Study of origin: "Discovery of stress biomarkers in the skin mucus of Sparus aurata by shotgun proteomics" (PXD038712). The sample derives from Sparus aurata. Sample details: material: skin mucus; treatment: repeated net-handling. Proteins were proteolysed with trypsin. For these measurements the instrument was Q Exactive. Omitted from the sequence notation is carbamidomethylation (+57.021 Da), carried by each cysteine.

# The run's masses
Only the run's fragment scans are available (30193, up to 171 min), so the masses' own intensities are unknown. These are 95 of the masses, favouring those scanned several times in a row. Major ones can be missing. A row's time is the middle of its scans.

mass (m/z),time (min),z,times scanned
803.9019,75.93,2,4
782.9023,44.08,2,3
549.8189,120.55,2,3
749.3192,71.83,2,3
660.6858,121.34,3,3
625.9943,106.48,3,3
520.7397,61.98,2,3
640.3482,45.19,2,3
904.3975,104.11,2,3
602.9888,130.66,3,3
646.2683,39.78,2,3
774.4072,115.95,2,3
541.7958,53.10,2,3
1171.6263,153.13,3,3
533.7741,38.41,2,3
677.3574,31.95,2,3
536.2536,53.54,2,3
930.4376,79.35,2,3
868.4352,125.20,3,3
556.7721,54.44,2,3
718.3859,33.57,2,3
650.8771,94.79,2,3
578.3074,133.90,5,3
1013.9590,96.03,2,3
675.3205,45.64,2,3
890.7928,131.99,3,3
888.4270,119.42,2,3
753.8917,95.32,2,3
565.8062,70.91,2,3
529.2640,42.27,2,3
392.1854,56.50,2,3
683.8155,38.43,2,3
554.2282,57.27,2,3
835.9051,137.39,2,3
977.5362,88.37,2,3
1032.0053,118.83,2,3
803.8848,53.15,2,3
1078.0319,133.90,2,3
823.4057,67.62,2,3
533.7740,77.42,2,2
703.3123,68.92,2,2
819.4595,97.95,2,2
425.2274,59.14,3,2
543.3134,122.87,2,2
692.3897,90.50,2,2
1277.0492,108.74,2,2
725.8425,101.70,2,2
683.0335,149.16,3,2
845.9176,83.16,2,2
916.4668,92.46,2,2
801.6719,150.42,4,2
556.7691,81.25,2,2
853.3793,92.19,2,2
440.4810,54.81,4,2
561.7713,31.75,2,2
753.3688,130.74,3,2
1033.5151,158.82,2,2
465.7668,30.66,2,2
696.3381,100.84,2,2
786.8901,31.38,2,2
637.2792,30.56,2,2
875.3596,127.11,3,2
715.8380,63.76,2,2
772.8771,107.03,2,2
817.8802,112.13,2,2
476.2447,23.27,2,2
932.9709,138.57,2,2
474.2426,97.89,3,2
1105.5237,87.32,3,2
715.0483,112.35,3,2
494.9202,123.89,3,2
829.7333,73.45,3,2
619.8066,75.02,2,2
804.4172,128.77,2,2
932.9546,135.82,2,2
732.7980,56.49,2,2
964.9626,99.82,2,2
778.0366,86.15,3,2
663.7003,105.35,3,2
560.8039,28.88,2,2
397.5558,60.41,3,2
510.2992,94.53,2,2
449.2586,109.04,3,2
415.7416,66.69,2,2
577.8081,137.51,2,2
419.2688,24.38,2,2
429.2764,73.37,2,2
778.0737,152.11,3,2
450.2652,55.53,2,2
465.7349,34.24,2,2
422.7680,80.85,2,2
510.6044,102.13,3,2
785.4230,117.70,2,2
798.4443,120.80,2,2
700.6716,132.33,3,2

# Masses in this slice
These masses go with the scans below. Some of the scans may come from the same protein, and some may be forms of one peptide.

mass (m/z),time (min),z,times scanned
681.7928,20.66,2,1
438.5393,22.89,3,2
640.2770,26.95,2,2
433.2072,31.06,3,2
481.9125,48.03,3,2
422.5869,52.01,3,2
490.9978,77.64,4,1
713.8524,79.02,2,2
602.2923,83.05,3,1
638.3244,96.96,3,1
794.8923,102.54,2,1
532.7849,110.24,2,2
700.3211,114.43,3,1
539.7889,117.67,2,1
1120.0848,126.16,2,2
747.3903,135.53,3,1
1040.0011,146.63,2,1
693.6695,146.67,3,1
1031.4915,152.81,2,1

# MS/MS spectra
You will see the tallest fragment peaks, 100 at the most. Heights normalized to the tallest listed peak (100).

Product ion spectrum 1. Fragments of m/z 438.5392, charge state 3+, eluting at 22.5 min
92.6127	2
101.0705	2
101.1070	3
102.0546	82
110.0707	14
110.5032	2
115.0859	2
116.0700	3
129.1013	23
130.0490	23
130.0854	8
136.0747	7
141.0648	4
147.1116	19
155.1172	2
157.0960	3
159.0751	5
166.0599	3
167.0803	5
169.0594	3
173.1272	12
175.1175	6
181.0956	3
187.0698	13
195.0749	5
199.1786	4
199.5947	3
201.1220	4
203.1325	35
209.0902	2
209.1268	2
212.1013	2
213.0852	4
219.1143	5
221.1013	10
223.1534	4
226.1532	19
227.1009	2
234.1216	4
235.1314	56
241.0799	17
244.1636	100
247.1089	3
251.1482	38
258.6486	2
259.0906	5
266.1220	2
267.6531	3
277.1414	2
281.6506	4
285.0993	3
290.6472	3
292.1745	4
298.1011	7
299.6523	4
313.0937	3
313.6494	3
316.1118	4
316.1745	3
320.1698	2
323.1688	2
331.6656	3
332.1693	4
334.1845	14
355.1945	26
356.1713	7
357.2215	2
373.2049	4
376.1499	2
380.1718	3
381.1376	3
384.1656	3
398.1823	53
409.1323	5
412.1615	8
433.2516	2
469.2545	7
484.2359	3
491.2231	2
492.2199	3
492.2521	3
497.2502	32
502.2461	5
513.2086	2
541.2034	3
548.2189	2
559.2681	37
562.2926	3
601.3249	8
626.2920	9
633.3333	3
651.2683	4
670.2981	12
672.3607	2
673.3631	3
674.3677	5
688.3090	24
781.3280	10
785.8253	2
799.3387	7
Top hit: LHM(+15.99)VEEGEEPK (confidence 99%)
Protein: Scinderin like b (scinlb, A0A671XSP4)
Peaks accounted for: immonium K 101.1070; immonium E 102.0546; immonium H 110.0707; y1-H2O 129.1013; y1-NH3 130.0854; y1 147.1116; internal-EG-CO 159.0751; internal-EG-H2O 169.0594; internal-EG 187.0698; b3++ 199.5947; internal-EP-H2O 209.0902; internal-M(+15.99)V-CO 219.1143; a2 223.1534; y2-H2O 226.1532; internal-EP 227.1009; internal-EE-H2O 241.0799; y2 244.1636; internal-M(+15.99)V 247.1089; b2 251.1482; internal-EE 259.0906; internal-HM(+15.99) 285.0993; internal-EEG-H2O 298.1011; b5++ 313.6494; internal-EEG 316.1118; b3-CH4SO 334.1845; y3-H2O 355.1945; y3 373.2049; internal-M(+15.99)VE 376.1499; b3-H2O 380.1718; internal-HM(+15.99)V 384.1656; b3 398.1823; b4-CH4SO 433.2516; a4 469.2545; y4-H2O 484.2359; b4 497.2502; y4 502.2461; internal-HM(+15.99)VE 513.2086; y5 559.2681; b5-CH4SO 562.2926; b5 626.2920; y6-H2O 670.2981; y6 688.3090; y7-H2O 799.3387

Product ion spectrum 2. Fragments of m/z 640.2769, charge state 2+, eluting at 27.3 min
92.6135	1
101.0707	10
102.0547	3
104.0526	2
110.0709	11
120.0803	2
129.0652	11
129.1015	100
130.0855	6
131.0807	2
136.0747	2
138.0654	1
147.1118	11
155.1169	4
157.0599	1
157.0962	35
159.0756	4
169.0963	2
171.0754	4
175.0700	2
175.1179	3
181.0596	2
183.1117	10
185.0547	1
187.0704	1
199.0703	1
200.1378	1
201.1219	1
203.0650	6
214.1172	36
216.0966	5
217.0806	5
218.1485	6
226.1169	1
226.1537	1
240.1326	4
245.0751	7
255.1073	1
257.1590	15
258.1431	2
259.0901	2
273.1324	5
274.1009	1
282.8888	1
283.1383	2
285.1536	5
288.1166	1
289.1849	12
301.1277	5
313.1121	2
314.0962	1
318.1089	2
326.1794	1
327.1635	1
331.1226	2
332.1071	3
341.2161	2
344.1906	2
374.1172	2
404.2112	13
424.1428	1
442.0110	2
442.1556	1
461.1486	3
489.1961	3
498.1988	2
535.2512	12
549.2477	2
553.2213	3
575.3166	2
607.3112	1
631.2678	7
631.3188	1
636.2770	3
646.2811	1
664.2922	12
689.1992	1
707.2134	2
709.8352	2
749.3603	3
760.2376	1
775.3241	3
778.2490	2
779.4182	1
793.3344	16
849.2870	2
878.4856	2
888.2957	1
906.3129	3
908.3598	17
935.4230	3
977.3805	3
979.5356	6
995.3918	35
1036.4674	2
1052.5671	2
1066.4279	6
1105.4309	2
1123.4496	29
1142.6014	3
Top hit: GVGASDEEMDAAK (confidence 99%)
Protein: Scinderin like b (scinlb, A0A671XSP4)
Peaks accounted for: internal-GA-CO 101.0707; immonium E 102.0547; immonium M 104.0526; internal-GA 129.0652; a2 129.1015; y1-NH3 130.0855; internal-AS-CO 131.0807; y1 147.1118; b2 157.0962; internal-AS 159.0756; internal-SD-CO 175.0700; internal-SD-H2O 185.0547; internal-DA 187.0704; y2-H2O 200.1378; y2-NH3 201.1219; internal-SD 203.0650; b3 214.1172; internal-GAS 216.0966; internal-DE-CO 217.0806; y2 218.1485; internal-DE 245.0751; a4 257.1590; internal-EE 259.0901; internal-ASD 274.1009; b4 285.1536; y3 289.1849; internal-SDE-H2O 314.0962; internal-MDA 318.1089; internal-GASD 331.1226; internal-SDE 332.1071; internal-DEE 374.1172; y4 404.2112; internal-SDEE 461.1486; y9-H2O++ 489.1961; y9++ 498.1988; y5 535.2512; y11-H2O++ 553.2213; prec-H2O++ 631.2678; y6-H2O 646.2811; y6 664.2922; y7-H2O 775.3241; y7 793.3344; y8 908.3598; y9-H2O 977.3805; y9 995.3918; y10 1066.4279; y11-H2O 1105.4309; y11 1123.4496

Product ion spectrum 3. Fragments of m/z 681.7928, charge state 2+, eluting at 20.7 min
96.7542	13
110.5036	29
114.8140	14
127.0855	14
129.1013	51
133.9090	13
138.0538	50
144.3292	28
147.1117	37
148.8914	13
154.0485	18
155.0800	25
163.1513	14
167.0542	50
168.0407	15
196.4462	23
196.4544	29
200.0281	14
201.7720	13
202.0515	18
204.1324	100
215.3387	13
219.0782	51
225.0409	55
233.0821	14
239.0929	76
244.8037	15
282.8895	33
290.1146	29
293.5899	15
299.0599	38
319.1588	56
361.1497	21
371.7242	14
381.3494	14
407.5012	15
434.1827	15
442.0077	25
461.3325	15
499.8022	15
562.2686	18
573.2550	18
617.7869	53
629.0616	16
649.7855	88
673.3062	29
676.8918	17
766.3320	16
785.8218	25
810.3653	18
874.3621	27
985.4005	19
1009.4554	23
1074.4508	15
Top hit: AM(+15.99)AAQHGM(+15.99)VDDGK (confidence 99%)
Protein: Scinderin like b (scinlb, A0A671XSP4)
Peaks accounted for: y1-H2O 129.1013; y1 147.1117; b2-CH4SO 155.0800; y2 204.1324; b2 219.0782; b3 290.1146; y3 319.1588; b4 361.1497; y4 434.1827; b6-CH4SO 562.2686; prec-CH4SO++ 649.7855; y7-CH4SO 673.3062; y8-CH4SO 810.3653; y8 874.3621; y9-NH3 985.4005; y10-CH4SO 1009.4554

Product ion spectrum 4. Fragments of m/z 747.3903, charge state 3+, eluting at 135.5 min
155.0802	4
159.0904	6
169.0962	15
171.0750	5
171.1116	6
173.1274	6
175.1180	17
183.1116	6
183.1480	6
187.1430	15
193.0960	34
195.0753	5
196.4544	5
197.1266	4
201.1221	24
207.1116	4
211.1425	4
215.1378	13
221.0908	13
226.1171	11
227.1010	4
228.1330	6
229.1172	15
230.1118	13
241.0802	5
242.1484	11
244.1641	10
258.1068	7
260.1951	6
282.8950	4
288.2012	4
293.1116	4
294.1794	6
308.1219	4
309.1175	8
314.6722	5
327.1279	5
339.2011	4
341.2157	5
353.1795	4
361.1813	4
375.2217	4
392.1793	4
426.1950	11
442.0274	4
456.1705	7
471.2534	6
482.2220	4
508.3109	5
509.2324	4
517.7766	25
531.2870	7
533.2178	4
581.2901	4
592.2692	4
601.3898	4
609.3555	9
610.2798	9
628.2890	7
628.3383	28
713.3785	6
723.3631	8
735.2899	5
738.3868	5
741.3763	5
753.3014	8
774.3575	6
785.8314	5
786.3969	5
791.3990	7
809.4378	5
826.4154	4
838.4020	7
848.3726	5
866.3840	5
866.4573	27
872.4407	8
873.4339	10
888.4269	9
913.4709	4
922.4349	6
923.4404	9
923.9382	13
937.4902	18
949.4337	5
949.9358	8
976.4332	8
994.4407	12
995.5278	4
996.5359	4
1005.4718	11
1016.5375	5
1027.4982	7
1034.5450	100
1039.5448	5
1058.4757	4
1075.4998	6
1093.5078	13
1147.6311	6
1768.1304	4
Top hit: GYSN(+0.98)TTQIQVLPAGAETTLFK (confidence 75%) / GYSNTTQ(+0.98)IQVLPAGAETTLFK (confidence 25%)
Too few site-determining ions to place the modification firmly.
Protein: Scinderin like b (scinlb, A0A671XSP4)
Peaks accounted for (best match): a2 193.0960; b2 221.0908; internal-PAG 226.1171; internal-GAE 258.1068; y2 294.1794; b3 308.1219; internal-LPAG 339.2011; internal-IQV 341.2157; internal-PAGAE 426.1950; internal-TQIQ 471.2534; y4 508.3109; y10++ 517.7766; y5 609.3555; b7-H2O 735.2899; prec-H2O+++ 741.3763; b7 753.3014; y7 809.4378; b8-H2O 848.3726; b8 866.3840; y8 866.4573; y9 937.4902; b9-H2O 976.4332; b9 994.4407; y10-H2O 1016.5375; y10 1034.5450; b10-H2O 1075.4998; b10 1093.5078; y11 1147.6311

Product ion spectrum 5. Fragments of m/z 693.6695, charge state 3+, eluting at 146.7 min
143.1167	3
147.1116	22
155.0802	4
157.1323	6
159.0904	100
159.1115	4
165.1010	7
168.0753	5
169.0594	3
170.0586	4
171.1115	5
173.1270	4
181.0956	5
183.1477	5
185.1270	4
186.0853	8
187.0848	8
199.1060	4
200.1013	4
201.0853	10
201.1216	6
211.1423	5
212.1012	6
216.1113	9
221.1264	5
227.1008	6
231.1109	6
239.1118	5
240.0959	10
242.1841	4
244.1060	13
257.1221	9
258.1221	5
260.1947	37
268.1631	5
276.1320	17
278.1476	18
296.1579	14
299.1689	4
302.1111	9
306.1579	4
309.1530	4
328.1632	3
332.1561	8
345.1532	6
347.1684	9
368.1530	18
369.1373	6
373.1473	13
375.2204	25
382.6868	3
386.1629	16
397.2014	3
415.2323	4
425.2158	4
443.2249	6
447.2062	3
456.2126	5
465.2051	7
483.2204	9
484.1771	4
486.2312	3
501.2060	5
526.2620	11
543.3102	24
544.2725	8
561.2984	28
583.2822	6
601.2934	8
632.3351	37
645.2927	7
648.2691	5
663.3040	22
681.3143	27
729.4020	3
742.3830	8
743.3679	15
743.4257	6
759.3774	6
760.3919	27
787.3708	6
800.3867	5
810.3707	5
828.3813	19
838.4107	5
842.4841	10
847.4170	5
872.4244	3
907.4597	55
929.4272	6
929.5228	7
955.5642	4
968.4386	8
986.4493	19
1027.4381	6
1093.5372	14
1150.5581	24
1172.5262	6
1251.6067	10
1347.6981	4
Top hit: QGAEPPTFTGWFQAWDLK (confidence 99%)
Protein: Scinderin like b (scinlb, A0A671XSP4)
Peaks accounted for: y1 147.1116; immonium W 159.0904; b2-H2O 168.0753; b2-NH3 169.0594; internal-PT-CO 171.1115; internal-PT-H2O 181.0956; b2 186.0853; internal-PT 199.1060; internal-QA 200.1013; internal-AE 201.0853; internal-GW-CO 216.1113; internal-EP 227.1008; b3-H2O 239.1118; b3-NH3 240.0959; y2-H2O 242.1841; internal-GW 244.1060; b3 257.1221; internal-AW 258.1221; y2 260.1947; internal-FQ 276.1320; internal-PPT-H2O 278.1476; internal-PPT 296.1579; internal-WD 302.1111; internal-TGW 345.1532; internal-FQA 347.1684; b4-H2O 368.1530; b4-NH3 369.1373; internal-AWD 373.1473; y3 375.2204; b4 386.1629; internal-PPTF 443.2249; b5-H2O 465.2051; b5 483.2204; internal-AWDL 486.2312; internal-QAWD 501.2060; y4-NH3 544.2725; y4 561.2984; internal-PPTFTG 601.2934; y5 632.3351; b7-H2O 663.3040; b7 681.3143; y6-H2O 742.3830; y6-NH3 743.3679; y6 760.3919; a8 800.3867; b8-H2O 810.3707; b8 828.3813; y14-H2O++ 838.4107; y14++ 847.4170; y7 907.4597; b9 929.4272; b10-H2O 968.4386; b10 986.4493; y8 1093.5372; y9 1150.5581; b11 1172.5262; y10 1251.6067

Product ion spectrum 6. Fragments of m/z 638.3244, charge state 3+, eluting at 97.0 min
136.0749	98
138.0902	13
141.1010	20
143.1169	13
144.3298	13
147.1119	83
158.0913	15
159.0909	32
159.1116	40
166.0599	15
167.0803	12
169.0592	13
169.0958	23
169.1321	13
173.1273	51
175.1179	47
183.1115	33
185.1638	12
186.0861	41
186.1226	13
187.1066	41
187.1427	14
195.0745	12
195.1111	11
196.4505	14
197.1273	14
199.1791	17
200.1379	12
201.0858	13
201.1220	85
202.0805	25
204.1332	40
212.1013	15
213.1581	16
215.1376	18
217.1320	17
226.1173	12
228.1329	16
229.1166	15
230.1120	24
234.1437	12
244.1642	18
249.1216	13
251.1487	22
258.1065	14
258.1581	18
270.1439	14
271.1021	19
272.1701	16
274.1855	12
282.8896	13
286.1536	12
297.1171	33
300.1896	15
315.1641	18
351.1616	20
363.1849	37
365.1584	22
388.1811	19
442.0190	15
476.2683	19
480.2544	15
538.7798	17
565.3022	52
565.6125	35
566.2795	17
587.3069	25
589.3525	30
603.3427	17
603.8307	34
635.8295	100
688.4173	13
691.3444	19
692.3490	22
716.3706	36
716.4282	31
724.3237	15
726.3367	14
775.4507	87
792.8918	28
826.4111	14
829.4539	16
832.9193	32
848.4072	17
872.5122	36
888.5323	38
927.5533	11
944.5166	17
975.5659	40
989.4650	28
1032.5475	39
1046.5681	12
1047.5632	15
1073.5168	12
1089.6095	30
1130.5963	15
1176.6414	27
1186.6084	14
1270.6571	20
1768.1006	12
Top hit: VTQGQEPPHLM(+15.99)SLFQGK (confidence 99%)
Protein: Scinderin like b (scinlb, A0A671XSP4)
Peaks accounted for: y1 147.1119; a2 173.1273; b2-H2O 183.1115; y2-H2O 186.1226; y2-NH3 187.1066; b2 201.1220; y2 204.1332; y3-NH3 315.1641; y9++ 538.7798; y10++ 587.3069; y11-CH4SO++ 603.8307; y11++ 635.8295; y12-H2O++ 691.3444; y14++ 792.8918; y7 826.4111; y15-NH3++ 848.4072; y11 1270.6571

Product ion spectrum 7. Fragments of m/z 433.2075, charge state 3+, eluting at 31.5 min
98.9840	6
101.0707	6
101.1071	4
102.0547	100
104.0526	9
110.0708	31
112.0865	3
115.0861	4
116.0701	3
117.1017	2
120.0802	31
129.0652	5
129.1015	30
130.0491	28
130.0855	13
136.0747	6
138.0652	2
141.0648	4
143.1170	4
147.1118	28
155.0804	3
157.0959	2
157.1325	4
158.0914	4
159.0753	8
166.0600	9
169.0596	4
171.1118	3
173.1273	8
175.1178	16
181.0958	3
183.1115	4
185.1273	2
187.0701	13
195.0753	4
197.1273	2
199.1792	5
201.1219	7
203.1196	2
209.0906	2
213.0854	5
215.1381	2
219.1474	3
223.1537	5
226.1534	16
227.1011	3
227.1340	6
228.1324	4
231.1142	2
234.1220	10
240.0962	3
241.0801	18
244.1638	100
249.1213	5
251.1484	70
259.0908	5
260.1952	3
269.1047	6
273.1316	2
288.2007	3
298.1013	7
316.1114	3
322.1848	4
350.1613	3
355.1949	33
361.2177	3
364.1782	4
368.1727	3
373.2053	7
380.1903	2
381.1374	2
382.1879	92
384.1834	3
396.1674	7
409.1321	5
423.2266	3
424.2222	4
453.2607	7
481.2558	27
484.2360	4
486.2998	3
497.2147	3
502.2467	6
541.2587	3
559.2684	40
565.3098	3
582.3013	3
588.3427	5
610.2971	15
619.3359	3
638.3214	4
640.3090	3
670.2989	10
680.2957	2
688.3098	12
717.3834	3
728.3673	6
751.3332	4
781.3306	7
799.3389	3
Against scan 1, the neutral mass is about 16.00 Da lighter. Shared peaks include scan 1's b2, y1, y2, y3, y4, y5 and y6. Shifted by that mass: scan 1's b3 to 382.1879, b4 to 481.2558, b5 to 610.2971.
Top hit: LHMVEEGEEPK (confidence 99%)
Protein: Scinderin like b (scinlb, A0A671XSP4)
Peaks accounted for: immonium K 101.1071; immonium E 102.0547; immonium M 104.0526; immonium H 110.0708; y1-H2O 129.1015; y1-NH3 130.0855; y1 147.1118; internal-EG-CO 159.0753; internal-EG-H2O 169.0596; internal-EG 187.0701; internal-MV-CO 203.1196; internal-EP-H2O 209.0906; a2 223.1537; y2-H2O 226.1534; internal-EP 227.1011; internal-MV 231.1142; internal-EE-H2O 241.0801; y2 244.1638; b2 251.1484; internal-EE 259.0908; internal-HM 269.1047; internal-EEG-H2O 298.1013; internal-EEG 316.1114; y3-H2O 355.1949; b3-H2O 364.1782; internal-HMV 368.1727; y3 373.2053; b3 382.1879; a4 453.2607; b4 481.2558; y4-H2O 484.2360; internal-HMVE 497.2147; y4 502.2467; y5-H2O 541.2587; y5 559.2684; a5 582.3013; b5 610.2971; y6-H2O 670.2989; y6 688.3098; y7-H2O 799.3389

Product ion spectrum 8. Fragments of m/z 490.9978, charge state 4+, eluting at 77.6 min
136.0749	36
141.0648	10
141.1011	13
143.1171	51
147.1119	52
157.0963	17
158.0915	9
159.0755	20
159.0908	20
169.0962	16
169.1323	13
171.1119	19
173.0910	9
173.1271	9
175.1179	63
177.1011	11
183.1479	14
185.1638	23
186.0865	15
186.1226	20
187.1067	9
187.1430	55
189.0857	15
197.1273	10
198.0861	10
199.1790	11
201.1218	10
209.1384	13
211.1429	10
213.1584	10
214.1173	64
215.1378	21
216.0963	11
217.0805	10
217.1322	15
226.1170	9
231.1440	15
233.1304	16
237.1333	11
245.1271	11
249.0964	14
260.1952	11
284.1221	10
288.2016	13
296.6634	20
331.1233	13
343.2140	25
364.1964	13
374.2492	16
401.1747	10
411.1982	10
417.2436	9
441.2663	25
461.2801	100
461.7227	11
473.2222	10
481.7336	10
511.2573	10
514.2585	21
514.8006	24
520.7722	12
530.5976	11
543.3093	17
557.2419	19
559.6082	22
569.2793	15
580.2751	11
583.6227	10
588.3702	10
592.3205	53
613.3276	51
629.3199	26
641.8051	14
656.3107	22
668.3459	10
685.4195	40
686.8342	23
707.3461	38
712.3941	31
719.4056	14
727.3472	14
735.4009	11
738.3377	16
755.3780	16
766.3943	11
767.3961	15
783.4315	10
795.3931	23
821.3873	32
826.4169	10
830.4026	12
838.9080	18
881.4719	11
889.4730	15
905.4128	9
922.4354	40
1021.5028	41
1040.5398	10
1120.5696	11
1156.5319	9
Top hit: GGVASGFQHVVTNDMSAKR (confidence 99%)
Protein: Scinderin like b (scinlb, A0A671XSP4)
Peaks accounted for: y1-NH3 158.0915; y1 175.1179; a3 186.1226; internal-ASG-H2O 198.0861; b3 214.1173; internal-ASG 216.0963; y4++ 231.1440; y5++ 296.6634; internal-TND 331.1233; y3 374.2492; y7++ 411.1982; y4 461.2801; y8++ 461.7227; y9++ 511.2573; y14+++ 530.5976; y15+++ 559.6082; y5 592.3205; y11++ 629.3199; y6 707.3461; y14++ 795.3931; y7 821.3873; y15-NH3++ 830.4026; y15++ 838.9080; y8-NH3 905.4128; y8 922.4354; y9 1021.5028; y10 1120.5696

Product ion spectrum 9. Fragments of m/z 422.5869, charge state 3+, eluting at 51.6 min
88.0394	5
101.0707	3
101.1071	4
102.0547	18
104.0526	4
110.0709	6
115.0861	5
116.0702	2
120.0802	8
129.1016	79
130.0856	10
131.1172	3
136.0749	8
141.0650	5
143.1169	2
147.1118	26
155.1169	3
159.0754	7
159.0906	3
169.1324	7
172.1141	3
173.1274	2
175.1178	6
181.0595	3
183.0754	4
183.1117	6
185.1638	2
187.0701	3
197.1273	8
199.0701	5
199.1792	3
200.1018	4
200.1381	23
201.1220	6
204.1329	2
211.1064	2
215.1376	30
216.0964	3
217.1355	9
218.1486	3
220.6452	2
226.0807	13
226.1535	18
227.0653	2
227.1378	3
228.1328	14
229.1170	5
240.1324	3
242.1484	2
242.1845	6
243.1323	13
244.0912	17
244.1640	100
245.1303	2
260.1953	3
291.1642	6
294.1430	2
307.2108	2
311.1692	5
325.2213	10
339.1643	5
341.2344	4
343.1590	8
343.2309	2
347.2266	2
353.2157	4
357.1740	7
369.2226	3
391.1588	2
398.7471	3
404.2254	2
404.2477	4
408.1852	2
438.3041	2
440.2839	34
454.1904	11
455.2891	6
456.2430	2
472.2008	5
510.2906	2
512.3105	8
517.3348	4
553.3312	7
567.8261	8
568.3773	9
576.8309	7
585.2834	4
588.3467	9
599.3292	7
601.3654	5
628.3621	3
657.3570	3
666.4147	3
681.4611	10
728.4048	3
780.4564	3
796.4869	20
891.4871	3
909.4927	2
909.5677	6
Top hit: IENLDLKPVPK (confidence 99%)
Protein: Scinderin like b (scinlb, A0A671XSP4)
Peaks accounted for: immonium D 88.0394; immonium K 101.1071; immonium E 102.0547; y1-H2O 129.1016; y1-NH3 130.0856; y1 147.1118; a2 215.1376; y4++ 220.6452; y2-H2O 226.1535; y2-NH3 227.1378; b2 243.1323; y2 244.1640; y3-H2O 325.2213; b3-H2O 339.1643; y6++ 341.2344; internal-NLD 343.1590; y3 343.2309; b3 357.1740; y7++ 398.7471; internal-LKPV 438.3041; y4 440.2839; y8++ 455.2891; internal-NLDL 456.2430; internal-ENLD 472.2008; y9++ 512.3105; y10-H2O++ 567.8261; y5 568.3773; y10++ 576.8309; b5 585.2834; y6 681.4611; y7 796.4869; y8 909.5677

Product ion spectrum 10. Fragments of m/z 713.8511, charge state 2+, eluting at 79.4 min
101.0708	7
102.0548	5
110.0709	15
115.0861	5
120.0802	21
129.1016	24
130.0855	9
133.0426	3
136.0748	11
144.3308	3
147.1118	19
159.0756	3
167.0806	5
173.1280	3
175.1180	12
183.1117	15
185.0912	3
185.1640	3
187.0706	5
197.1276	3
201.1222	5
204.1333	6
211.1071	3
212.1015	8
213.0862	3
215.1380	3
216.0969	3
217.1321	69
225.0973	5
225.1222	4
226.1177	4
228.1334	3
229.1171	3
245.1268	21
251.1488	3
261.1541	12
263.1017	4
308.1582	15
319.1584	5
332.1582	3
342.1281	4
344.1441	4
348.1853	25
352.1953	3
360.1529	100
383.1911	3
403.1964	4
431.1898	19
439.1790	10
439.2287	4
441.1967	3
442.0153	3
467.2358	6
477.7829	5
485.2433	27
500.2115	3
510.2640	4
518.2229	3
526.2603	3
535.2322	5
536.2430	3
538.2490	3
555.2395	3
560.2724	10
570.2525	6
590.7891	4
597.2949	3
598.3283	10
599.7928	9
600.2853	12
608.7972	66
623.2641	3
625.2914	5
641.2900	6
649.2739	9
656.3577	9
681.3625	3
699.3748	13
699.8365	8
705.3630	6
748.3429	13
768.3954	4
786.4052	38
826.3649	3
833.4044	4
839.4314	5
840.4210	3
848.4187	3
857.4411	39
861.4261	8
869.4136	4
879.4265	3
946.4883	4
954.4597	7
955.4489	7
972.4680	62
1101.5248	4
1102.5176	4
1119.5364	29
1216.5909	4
Top hit: (-17.03)-QVPFDASTLHSNK (confidence 99%)
Protein: Scinderin like b (scinlb, A0A671XSP4)
Peaks accounted for: immonium Q 101.0708; immonium H 110.0709; immonium F 120.0802; y1-H2O 129.1016; y1-NH3 130.0855; y1 147.1118; internal-AS 159.0756; a2 183.1117; internal-DA 187.0706; internal-VP 197.1276; b2 211.1071; internal-TL 215.1380; internal-PF-CO 217.1321; internal-HS 225.0973; internal-PF 245.1268; internal-LH 251.1488; y2 261.1541; internal-FD 263.1017; b3 308.1582; y3 348.1853; internal-TLH 352.1953; internal-PFD 360.1529; internal-PFDA 431.1898; internal-STLH 439.2287; y4-H2O 467.2358; y4 485.2433; internal-PFDAS 518.2229; y10++ 560.2724; b5 570.2525; y5 598.3283; y11-H2O++ 599.7928; y11-NH3++ 600.2853; y11++ 608.7972; b6 641.2900; y6-H2O 681.3625; y6 699.3748; y7-H2O 768.3954; y7 786.4052; y8-H2O 839.4314; y8-NH3 840.4210; y8 857.4411; y9-H2O 954.4597; y9-NH3 955.4489; y9 972.4680; y10-H2O 1101.5248; y10-NH3 1102.5176; y10 1119.5364; y11 1216.5909
Looks chimeric with: IDDPNPSPPEDVIVNSEDGK [z=3] - y2 204.1333; b2 229.1171; y3 319.1584; b3 344.1441; b4 441.1967; y5 535.2322; b5 555.2395; y6 649.2739; y7 748.3429; y8 861.4261

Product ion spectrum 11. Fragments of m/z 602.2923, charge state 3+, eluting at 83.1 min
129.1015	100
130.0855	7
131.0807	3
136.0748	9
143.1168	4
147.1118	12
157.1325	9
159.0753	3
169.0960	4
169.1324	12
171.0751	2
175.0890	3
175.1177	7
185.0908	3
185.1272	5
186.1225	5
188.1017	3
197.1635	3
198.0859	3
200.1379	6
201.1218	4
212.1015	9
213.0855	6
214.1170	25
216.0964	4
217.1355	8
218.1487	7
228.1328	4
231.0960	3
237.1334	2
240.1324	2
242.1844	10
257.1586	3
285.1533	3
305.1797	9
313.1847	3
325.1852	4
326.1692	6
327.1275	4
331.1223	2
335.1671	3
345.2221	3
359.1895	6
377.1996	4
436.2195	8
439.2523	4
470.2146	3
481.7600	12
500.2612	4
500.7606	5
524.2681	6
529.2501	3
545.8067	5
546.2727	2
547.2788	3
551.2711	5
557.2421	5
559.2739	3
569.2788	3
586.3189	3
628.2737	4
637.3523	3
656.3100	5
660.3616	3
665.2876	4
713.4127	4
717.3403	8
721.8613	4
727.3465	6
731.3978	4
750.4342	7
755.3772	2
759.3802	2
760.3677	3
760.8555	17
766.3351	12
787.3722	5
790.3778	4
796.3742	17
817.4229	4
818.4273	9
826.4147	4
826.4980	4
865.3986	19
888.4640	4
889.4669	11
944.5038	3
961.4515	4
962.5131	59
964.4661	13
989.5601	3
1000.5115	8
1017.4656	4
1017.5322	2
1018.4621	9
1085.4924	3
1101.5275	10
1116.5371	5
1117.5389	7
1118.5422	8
Against scan 8, the neutral mass is about 156.11 Da lighter. The peaks in common include that scan's b3. Moved by the same mass: scan 8's y3 to 218.1487 (y2 here), y4 to 305.1797 (y3 here), y5 to 436.2195 (y4 here), y7 to 665.2876 (y6 here), y8 to 766.3351 (y7 here).
Top hit: GGVASGFQHVVTNDMSAK (confidence 99%)
Protein: Scinderin like b (scinlb, A0A671XSP4)
Peaks accounted for: y1-H2O 129.1015; y1-NH3 130.0855; y1 147.1118; a3 186.1225; internal-ASG-H2O 198.0859; y2-H2O 200.1379; y2-NH3 201.1218; b3 214.1170; internal-ASG 216.0964; y2 218.1487; internal-GVA 228.1328; a4 257.1586; b4 285.1533; y3 305.1797; internal-TND 331.1223; y4 436.2195; internal-GFQH 470.2146; y10++ 551.2711; y6 665.2876; y13++ 717.3403; y14++ 760.8555; y7 766.3351; y15-H2O++ 787.3722; y15++ 796.3742; y8 865.3986; y9 964.4661; y10 1101.5275

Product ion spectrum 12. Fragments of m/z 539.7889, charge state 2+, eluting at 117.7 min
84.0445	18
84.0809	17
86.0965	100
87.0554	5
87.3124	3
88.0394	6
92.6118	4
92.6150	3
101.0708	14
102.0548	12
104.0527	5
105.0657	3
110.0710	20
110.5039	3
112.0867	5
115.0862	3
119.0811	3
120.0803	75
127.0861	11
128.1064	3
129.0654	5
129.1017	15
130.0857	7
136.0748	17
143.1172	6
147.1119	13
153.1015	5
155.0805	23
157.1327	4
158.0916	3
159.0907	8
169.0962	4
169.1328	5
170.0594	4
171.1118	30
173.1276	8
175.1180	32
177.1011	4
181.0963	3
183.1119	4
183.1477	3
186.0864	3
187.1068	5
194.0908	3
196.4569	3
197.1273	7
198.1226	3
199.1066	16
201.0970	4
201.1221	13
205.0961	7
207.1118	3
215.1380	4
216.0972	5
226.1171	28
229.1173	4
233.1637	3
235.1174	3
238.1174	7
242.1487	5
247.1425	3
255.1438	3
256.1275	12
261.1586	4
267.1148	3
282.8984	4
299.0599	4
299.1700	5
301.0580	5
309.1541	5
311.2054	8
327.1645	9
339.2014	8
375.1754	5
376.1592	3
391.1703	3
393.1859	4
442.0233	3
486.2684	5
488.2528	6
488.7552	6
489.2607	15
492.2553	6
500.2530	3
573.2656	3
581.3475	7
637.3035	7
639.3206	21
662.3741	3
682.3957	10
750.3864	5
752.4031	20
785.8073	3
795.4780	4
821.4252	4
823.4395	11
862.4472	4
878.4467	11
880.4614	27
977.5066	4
Top hit: TPGALFVW(+31.99)R (confidence 90%)
Protein: Scinderin like b (scinlb, A0A671XSP4)
Peaks accounted for: immonium L/I 86.0965; internal-GA-CO 101.0708; immonium R-NH3 112.0867; immonium F 120.0803; internal-PG-CO 127.0861; internal-GA 129.0654; internal-PG 155.0805; y1-NH3 158.0916; immonium W 159.0907; a2 171.1118; y1 175.1180; b2-H2O 181.0963; b2 199.1066; internal-PGA 226.1171; internal-LF-CO 233.1637; b3-H2O 238.1174; internal-GAL 242.1487; internal-FV 247.1425; b3 256.1275; internal-LF 261.1586; a4 299.1700; b4-H2O 309.1541; b4 327.1645; internal-PGAL 339.2014; y2-H2O 375.1754; y2-NH3 376.1592; y2 393.1859; internal-PGALF 486.2684; y8++ 489.2607; y3 492.2553; y4 639.3206; y5 752.4031; y6 823.4395; y7 880.4614; y8 977.5066

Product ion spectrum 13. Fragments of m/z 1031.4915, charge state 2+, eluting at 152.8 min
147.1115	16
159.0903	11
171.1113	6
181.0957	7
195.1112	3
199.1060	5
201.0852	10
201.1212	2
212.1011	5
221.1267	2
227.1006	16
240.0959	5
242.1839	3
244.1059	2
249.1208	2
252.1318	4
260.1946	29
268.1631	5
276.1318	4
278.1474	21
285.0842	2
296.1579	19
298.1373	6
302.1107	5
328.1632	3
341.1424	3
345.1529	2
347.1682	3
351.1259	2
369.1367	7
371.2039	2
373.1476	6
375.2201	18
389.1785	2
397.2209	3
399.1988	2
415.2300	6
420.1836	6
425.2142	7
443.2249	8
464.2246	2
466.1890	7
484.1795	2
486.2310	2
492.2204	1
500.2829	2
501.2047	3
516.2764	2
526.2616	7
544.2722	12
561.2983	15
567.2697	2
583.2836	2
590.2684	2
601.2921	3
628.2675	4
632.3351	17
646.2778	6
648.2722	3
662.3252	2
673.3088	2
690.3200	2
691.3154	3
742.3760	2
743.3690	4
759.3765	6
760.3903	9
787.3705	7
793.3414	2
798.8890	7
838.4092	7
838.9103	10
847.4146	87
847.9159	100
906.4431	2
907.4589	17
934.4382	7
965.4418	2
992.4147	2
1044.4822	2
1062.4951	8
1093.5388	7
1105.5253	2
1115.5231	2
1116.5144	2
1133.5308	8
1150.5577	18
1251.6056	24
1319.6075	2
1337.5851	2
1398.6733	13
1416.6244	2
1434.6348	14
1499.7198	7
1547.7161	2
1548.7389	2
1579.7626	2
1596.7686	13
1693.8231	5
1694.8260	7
Against scan 5, the neutral mass is about 17.02 Da lighter. Shared peaks include that scan's y4, y5, y6, y7, y8, y9, y10 and y14++. Shifted by that mass: that scan's b4 to 369.1367.
Top hit: (-17.03)-QGAEPPTFTGWFQAWDLK (confidence 99%)
Protein: Scinderin like b (scinlb, A0A671XSP4)
Peaks accounted for: y1 147.1115; immonium W 159.0903; internal-PT-CO 171.1113; internal-PT-H2O 181.0957; internal-PP 195.1112; internal-PT 199.1060; internal-AE 201.0852; a3 212.1011; internal-TF-CO 221.1267; internal-EP 227.1006; b3 240.0959; y2-H2O 242.1839; internal-GW 244.1059; internal-TF 249.1208; y2 260.1946; internal-FQ 276.1318; internal-PPT-H2O 278.1474; internal-PPT 296.1579; internal-AEP 298.1373; internal-WD 302.1107; a4 341.1424; internal-TGW 345.1529; internal-FQA 347.1682; b4-H2O 351.1259; b4 369.1367; internal-AWD 373.1476; y3 375.2201; internal-PPTF 443.2249; b5 466.1890; internal-AWDL 486.2310; internal-FTGW 492.2204; internal-QAWD 501.2047; y4-NH3 544.2722; y4 561.2983; y9-NH3++ 567.2697; internal-PPTFTG 601.2921; y5 632.3351; b7-H2O 646.2778; internal-PTFTGW 690.3200; y6-H2O 742.3760; y6-NH3 743.3690; y6 760.3903; b8-H2O 793.3414; y13++ 798.8890; y14-H2O++ 838.4092; y14-H2O++ isotope 838.9103; y14++ 847.4146; y14++ isotope 847.9159; y7 907.4589; y8 1093.5388; y9-NH3 1133.5308; y9 1150.5577; y10 1251.6056; y11 1398.6733; y12 1499.7198; y13 1596.7686; y14 1693.8231; y14 isotope 1694.8260

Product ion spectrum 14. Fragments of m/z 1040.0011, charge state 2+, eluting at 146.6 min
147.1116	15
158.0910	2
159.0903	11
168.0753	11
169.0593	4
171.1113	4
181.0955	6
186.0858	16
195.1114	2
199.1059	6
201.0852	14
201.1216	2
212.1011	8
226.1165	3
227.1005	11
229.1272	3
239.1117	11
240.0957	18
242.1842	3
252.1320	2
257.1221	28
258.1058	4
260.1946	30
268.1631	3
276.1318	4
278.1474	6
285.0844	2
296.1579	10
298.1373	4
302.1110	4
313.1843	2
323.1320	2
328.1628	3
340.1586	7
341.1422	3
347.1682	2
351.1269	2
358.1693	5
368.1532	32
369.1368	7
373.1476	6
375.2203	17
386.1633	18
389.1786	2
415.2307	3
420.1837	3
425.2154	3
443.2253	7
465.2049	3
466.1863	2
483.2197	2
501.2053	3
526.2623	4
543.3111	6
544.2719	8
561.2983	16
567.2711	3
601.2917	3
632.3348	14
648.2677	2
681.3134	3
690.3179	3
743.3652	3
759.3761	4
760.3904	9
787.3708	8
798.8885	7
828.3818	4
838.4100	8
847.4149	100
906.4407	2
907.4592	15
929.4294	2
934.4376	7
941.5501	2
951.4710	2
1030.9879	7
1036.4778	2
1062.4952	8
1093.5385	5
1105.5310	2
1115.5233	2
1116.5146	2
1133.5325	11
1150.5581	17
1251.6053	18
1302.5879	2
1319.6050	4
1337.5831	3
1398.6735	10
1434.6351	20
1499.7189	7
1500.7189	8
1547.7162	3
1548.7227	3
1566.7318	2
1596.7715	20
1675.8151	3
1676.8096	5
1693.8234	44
The same neutral mass as scan 5, at another charge and at about the same time. Shared peaks include scan 5's y4, y5, y6, y7, y8, y9, y10 and y14++.
Top hit: QGAEPPTFTGWFQAWDLK (confidence 99%)
Protein: Scinderin like b (scinlb, A0A671XSP4)
Peaks accounted for: y1 147.1116; a2 158.0910; immonium W 159.0903; b2-H2O 168.0753; b2-NH3 169.0593; internal-PT-CO 171.1113; internal-PT-H2O 181.0955; b2 186.0858; internal-PP 195.1114; internal-PT 199.1059; internal-AE 201.0852; internal-EP 227.1005; a3 229.1272; b3-H2O 239.1117; b3-NH3 240.0957; y2-H2O 242.1842; b3 257.1221; internal-GAE 258.1058; y2 260.1946; internal-FQ 276.1318; internal-PPT-H2O 278.1474; internal-PPT 296.1579; internal-AEP 298.1373; internal-WD 302.1110; internal-FQA 347.1682; a4 358.1693; b4-H2O 368.1532; b4-NH3 369.1368; internal-AWD 373.1476; y3 375.2203; b4 386.1633; internal-PPTF 443.2253; b5-H2O 465.2049; b5-NH3 466.1863; b5 483.2197; internal-QAWD 501.2053; y4-NH3 544.2719; y4 561.2983; y9-NH3++ 567.2711; internal-PPTFTG 601.2917; y5 632.3348; b7 681.3134; internal-PTFTGW 690.3179; y6-NH3 743.3652; y6 760.3904; y13++ 798.8885; b8 828.3818; y14-H2O++ 838.4100; y14++ 847.4149; y7 907.4592; b9 929.4294; prec-H2O++ 1030.9879; y8 1093.5385; y9-NH3 1133.5325; y9 1150.5581; y10 1251.6053; b12 1319.6050; y11 1398.6735; y12 1499.7189; y12 isotope 1500.7189; y13 1596.7715; y14-H2O 1675.8151; y14-NH3 1676.8096; y14 1693.8234

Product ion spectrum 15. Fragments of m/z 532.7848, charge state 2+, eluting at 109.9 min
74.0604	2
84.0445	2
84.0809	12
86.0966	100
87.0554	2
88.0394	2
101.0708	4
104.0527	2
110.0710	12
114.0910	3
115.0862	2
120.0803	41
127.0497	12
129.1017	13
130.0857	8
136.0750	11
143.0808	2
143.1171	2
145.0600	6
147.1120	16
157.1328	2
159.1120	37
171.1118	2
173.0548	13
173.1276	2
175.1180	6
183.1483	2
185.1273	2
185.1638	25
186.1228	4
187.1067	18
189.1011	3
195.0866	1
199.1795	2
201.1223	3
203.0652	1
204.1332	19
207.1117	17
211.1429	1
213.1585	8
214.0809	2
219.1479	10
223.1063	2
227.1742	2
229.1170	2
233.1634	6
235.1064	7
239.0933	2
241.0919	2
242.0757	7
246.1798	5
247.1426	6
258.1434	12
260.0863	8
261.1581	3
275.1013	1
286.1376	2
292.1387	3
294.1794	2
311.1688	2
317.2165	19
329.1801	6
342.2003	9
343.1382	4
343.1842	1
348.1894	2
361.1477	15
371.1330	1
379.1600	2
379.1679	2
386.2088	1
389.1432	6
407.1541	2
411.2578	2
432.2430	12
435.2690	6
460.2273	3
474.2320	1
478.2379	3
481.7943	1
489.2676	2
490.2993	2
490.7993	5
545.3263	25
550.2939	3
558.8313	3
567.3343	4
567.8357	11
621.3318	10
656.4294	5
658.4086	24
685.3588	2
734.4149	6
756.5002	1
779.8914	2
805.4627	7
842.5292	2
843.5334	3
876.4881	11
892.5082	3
Top hit: GDSFILDLGK (confidence 99%)
Protein: Scinderin like b (scinlb, A0A671XSP4)
Peaks accounted for: immonium K-NH3 84.0809; immonium L/I 86.0966; immonium D 88.0394; immonium F 120.0803; y1-H2O 129.1017; y1-NH3 130.0857; internal-LG-CO 143.1171; a2 145.0600; y1 147.1120; internal-LG 171.1118; b2 173.0548; y2-H2O 186.1228; y2-NH3 187.1067; internal-IL-CO 199.1795; internal-LD-CO 201.1223; internal-DS 203.0652; y2 204.1332; internal-SF-CO 207.1117; internal-IL 227.1742; internal-LD 229.1170; internal-FI-CO 233.1634; internal-SF 235.1064; b3-H2O 242.0757; b3 260.0863; internal-FI 261.1581; internal-DLG 286.1376; y3 317.2165; internal-ILD 342.2003; internal-SFI 348.1894; a4 379.1600; b4-H2O 389.1432; b4 407.1541; y4 432.2430; internal-FILD 489.2676; y5 545.3263; y6 658.4086; y8 892.5082

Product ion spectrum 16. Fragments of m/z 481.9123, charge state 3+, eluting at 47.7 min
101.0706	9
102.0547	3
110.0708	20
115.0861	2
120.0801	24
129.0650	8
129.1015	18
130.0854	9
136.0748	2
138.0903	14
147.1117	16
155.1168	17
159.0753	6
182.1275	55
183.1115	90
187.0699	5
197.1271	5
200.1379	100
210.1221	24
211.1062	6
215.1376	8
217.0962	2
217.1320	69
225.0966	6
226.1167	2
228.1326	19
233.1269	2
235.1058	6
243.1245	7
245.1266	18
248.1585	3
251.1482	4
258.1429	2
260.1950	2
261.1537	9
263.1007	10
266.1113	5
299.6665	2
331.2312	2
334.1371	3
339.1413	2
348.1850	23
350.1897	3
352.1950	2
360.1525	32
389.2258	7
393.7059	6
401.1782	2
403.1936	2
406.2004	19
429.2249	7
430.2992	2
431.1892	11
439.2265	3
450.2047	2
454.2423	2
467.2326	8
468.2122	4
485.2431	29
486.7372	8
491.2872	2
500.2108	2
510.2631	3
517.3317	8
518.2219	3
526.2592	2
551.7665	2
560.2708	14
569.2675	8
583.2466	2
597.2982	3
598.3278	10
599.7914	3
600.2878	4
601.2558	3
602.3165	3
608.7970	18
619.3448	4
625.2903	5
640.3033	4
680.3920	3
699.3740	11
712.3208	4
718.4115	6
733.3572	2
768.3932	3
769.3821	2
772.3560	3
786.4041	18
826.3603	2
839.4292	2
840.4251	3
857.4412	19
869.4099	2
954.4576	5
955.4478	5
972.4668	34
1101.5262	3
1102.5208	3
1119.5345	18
Against scan 10, the neutral mass is about 17.03 Da heavier. Recurring here: scan 10's y5, y6, y7, y8, y9, y10, y10++ and y11++. Shifted by that mass: scan 10's b2 to 228.1326.
Top hit: QVPFDASTLHSNK (confidence 99%)
Protein: Scinderin like b (scinlb, A0A671XSP4)
Peaks accounted for: a1 101.0706; immonium H 110.0708; immonium F 120.0801; y1-H2O 129.1015; y1-NH3 130.0854; y1 147.1117; internal-AS 159.0753; internal-DA 187.0699; internal-VP 197.1271; a2 200.1379; b2-H2O 210.1221; b2-NH3 211.1062; internal-TL 215.1376; internal-PF-CO 217.1320; internal-HS 225.0966; b2 228.1326; internal-FD-CO 235.1058; y4++ 243.1245; internal-PF 245.1266; internal-LH 251.1482; y2 261.1537; internal-FD 263.1007; y5++ 299.6665; internal-FDA 334.1371; internal-HSN 339.1413; y3 348.1850; y6++ 350.1897; internal-TLH 352.1950; internal-PFD 360.1525; y7++ 393.7059; y11+++ 406.2004; y8++ 429.2249; internal-PFDA 431.1892; y12+++ 439.2265; b4-H2O 454.2423; y4-H2O 467.2326; y4-NH3 468.2122; y4 485.2431; y9++ 486.7372; internal-PFDAS 518.2219; y10++ 560.2708; b5-H2O 569.2675; y5 598.3278; y11-H2O++ 599.7914; y11-NH3++ 600.2878; y11++ 608.7970; b6-H2O 640.3033; y6 699.3740; y7-H2O 768.3932; y7-NH3 769.3821; y7 786.4041; y8-H2O 839.4292; y8 857.4412; y9-H2O 954.4576; y9-NH3 955.4478; y9 972.4668; y10-H2O 1101.5262; y10-H2O isotope 1102.5208; y10 1119.5345

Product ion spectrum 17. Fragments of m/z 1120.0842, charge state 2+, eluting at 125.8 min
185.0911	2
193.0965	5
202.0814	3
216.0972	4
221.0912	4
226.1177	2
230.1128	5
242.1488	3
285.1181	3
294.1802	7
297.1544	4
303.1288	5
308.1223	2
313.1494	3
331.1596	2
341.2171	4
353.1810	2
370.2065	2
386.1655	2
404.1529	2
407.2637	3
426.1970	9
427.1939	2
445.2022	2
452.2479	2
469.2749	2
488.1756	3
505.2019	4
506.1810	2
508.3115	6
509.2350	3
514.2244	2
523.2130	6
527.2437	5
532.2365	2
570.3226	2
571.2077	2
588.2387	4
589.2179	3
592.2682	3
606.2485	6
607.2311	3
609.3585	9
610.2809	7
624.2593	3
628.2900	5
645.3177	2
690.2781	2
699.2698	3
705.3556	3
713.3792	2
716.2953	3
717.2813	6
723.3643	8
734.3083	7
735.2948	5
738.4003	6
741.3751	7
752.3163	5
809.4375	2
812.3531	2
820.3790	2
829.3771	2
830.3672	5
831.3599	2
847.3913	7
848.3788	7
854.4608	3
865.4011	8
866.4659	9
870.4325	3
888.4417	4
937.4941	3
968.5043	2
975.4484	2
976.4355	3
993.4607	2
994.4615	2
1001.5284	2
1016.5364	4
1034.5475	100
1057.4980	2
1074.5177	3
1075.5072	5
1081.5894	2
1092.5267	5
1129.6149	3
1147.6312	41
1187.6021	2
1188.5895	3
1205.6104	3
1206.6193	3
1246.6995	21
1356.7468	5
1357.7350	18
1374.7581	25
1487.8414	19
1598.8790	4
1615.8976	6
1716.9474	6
Top hit: GYSNTTQIQVLPAGAETTLFK (confidence 99%)
Protein: Scinderin like b (scinlb, A0A671XSP4)
Peaks accounted for: a2 193.0965; internal-SN 202.0814; internal-NT 216.0972; b2 221.0912; internal-PAG 226.1177; internal-TQ 230.1128; internal-QI 242.1488; internal-SNT-H2O 285.1181; y2 294.1802; internal-PAGA 297.1544; internal-SNT 303.1288; b3 308.1223; internal-TTQ-H2O 313.1494; internal-TTQ 331.1596; internal-IQV 341.2171; internal-QIQ 370.2065; b4-H2O 404.1529; y3 407.2637; internal-PAGAE 426.1970; internal-NTTQ 445.2022; internal-QIQV 469.2749; b5-H2O 505.2019; b5-NH3 506.1810; y4 508.3115; b5 523.2130; internal-PAGAET 527.2437; b6-H2O 606.2485; b6-NH3 607.2311; y5 609.3585; b6 624.2593; b7-H2O 734.3083; b7-NH3 735.2948; y6 738.4003; b7 752.3163; y7 809.4375; b8-H2O 847.3913; b8-NH3 848.3788; b8 865.4011; y8 866.4659; y9 937.4941; b9-H2O 975.4484; b9-NH3 976.4355; b9 993.4607; b9 isotope 994.4615; y19-NH3++ 1001.5284; y10-H2O 1016.5364; y10 1034.5475; b10-H2O 1074.5177; b10-NH3 1075.5072; b10 1092.5267; y11-H2O 1129.6149; y11 1147.6312; b11-H2O 1187.6021; b11-NH3 1188.5895; b11 1205.6104; b11 isotope 1206.6193; y12 1246.6995; y13-H2O 1356.7468; y13-NH3 1357.7350; y13 1374.7581; y14 1487.8414; y15-NH3 1598.8790; y15 1615.8976; y16 1716.9474

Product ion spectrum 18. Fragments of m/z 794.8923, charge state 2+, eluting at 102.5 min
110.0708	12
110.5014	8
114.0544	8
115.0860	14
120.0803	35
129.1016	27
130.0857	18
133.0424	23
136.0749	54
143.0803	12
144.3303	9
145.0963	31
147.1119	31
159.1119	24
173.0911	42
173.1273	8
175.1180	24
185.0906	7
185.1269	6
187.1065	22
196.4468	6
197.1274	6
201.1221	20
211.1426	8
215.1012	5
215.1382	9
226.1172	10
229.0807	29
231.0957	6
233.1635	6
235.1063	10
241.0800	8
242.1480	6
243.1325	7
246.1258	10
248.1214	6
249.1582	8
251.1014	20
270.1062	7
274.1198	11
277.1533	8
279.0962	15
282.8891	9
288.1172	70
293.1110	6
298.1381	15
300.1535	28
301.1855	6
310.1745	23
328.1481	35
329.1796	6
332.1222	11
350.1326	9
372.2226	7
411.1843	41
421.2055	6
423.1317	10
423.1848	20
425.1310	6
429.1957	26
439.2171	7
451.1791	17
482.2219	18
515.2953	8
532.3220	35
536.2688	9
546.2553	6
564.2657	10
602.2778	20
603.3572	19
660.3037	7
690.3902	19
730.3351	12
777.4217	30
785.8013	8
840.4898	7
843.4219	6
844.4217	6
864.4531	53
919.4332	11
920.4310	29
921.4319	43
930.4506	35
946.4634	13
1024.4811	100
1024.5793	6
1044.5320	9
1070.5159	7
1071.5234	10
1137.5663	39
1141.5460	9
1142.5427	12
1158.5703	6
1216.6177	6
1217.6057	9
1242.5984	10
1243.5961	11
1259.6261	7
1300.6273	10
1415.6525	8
Top hit: KGALYM(+15.99)ISDASGTMK (confidence 30%) / KGALYMISDASGTM(+15.99)K (confidence 15%) / EPTGEKTNNGIHYK picked at isotope +1 (confidence 5%)
Protein: Scinderin like b (scinlb, A0A671XSP4), if the peptide is right
Peaks accounted for (best match): y1-H2O 129.1016; y1-NH3 130.0857; immonium Y 136.0749; y1 147.1119; b5-H2O 515.2953

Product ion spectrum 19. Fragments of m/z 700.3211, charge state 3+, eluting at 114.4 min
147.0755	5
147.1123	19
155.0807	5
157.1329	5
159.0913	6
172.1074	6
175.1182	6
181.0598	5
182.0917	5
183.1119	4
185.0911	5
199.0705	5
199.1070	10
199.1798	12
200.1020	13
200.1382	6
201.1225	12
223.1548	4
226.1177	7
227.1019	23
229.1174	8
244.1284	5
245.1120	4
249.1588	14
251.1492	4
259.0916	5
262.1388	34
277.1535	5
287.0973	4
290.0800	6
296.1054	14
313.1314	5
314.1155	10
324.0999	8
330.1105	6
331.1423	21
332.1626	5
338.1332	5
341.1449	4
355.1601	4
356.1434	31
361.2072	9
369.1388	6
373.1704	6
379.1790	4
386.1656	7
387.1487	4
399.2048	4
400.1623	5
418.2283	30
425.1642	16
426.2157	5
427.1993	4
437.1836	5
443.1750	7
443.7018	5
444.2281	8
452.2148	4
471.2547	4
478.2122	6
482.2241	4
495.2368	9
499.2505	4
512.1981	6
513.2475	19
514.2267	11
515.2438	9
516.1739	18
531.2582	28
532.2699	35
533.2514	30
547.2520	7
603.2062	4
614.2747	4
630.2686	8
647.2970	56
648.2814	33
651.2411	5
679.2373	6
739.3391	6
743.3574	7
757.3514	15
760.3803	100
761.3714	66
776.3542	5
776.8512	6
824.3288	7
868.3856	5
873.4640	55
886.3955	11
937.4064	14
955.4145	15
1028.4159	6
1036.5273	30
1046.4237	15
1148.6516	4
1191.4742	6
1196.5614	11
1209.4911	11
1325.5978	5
Top hit: QAMLSP(+15.99)EECYILDNGVDK picked at isotope +1 (confidence 99%)
Protein: Scinderin like b (scinlb, A0A671XSP4)
Peaks accounted for: y1 147.1123; a2 172.1074; b2-H2O 182.0917; internal-LS-H2O 183.1119; b2 200.1020; internal-LS 201.1225; internal-LD 229.1174; y2-H2O 244.1284; y2-NH3 245.1120; internal-YI-CO 249.1588; internal-EE 259.0916; y2 262.1388; internal-YI 277.1535; internal-DNG 287.0973; internal-EC 290.0800; internal-CY-CO 296.1054; b3-H2O 313.1314; b3-NH3 314.1155; internal-CY 324.0999; b3 331.1423; internal-MLS 332.1626; y3 361.2072; internal-DNGV 386.1656; y4 418.2283; b4-H2O 426.2157; b4-NH3 427.1993; internal-CYI 437.1836; b4 444.2281; b5-H2O 513.2475; b5-NH3 514.2267; y5-NH3 515.2438; b5 531.2582; y5 532.2699; y6-NH3 630.2686; y6 647.2970; y7-NH3 743.3574; y7 760.3803; y8 873.4640; y9 1036.5273; y10 1196.5614; y11 1325.5978

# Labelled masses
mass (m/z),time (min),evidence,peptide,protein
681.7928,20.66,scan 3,AM(+15.99)AAQHGM(+15.99)VDDGK,scinlb
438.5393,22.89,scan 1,LHM(+15.99)VEEGEEPK,scinlb
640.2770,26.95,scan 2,GVGASDEEMDAAK,scinlb
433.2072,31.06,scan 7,LHMVEEGEEPK,scinlb
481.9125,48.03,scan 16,QVPFDASTLHSNK,scinlb
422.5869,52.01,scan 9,IENLDLKPVPK,scinlb
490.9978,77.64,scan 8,GGVASGFQHVVTNDMSAKR,scinlb
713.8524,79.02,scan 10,(-17.03)-QVPFDASTLHSNK,scinlb
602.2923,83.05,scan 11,GGVASGFQHVVTNDMSAK,scinlb
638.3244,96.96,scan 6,VTQGQEPPHLM(+15.99)SLFQGK,scinlb
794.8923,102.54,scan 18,KGALYM(+15.99)ISDASGTMK (only a guess),"scinlb, if the peptide is right"
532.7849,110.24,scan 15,GDSFILDLGK,scinlb
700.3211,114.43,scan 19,QAMLSP(+15.99)EECYILDNGVDK picked at isotope +1,scinlb
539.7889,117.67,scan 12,TPGALFVW(+31.99)R,scinlb
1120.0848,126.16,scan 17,GYSNTTQIQVLPAGAETTLFK,scinlb
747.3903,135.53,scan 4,GYSN(+0.98)TTQIQVLPAGAETTLFK (site uncertain),scinlb
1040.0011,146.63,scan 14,QGAEPPTFTGWFQAWDLK,scinlb
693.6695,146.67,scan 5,QGAEPPTFTGWFQAWDLK,scinlb
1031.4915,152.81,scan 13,(-17.03)-QGAEPPTFTGWFQAWDLK,scinlb

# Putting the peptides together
- Scans 1, 2, 3, 4, 5, 6, 7, 8, 9, 10, 11, 12, 13, 14, 15, 16, 17 and 19: 13 peptides of Scinderin like b (scinlb, A0A671XSP4). These scans cover residues 21-31, 125-143, 168-177, 213-223, 278-295, 325-345, 374-399, 481-497, 553-574 and 700-717 of its 731 residues. Scan 18 may belong here too.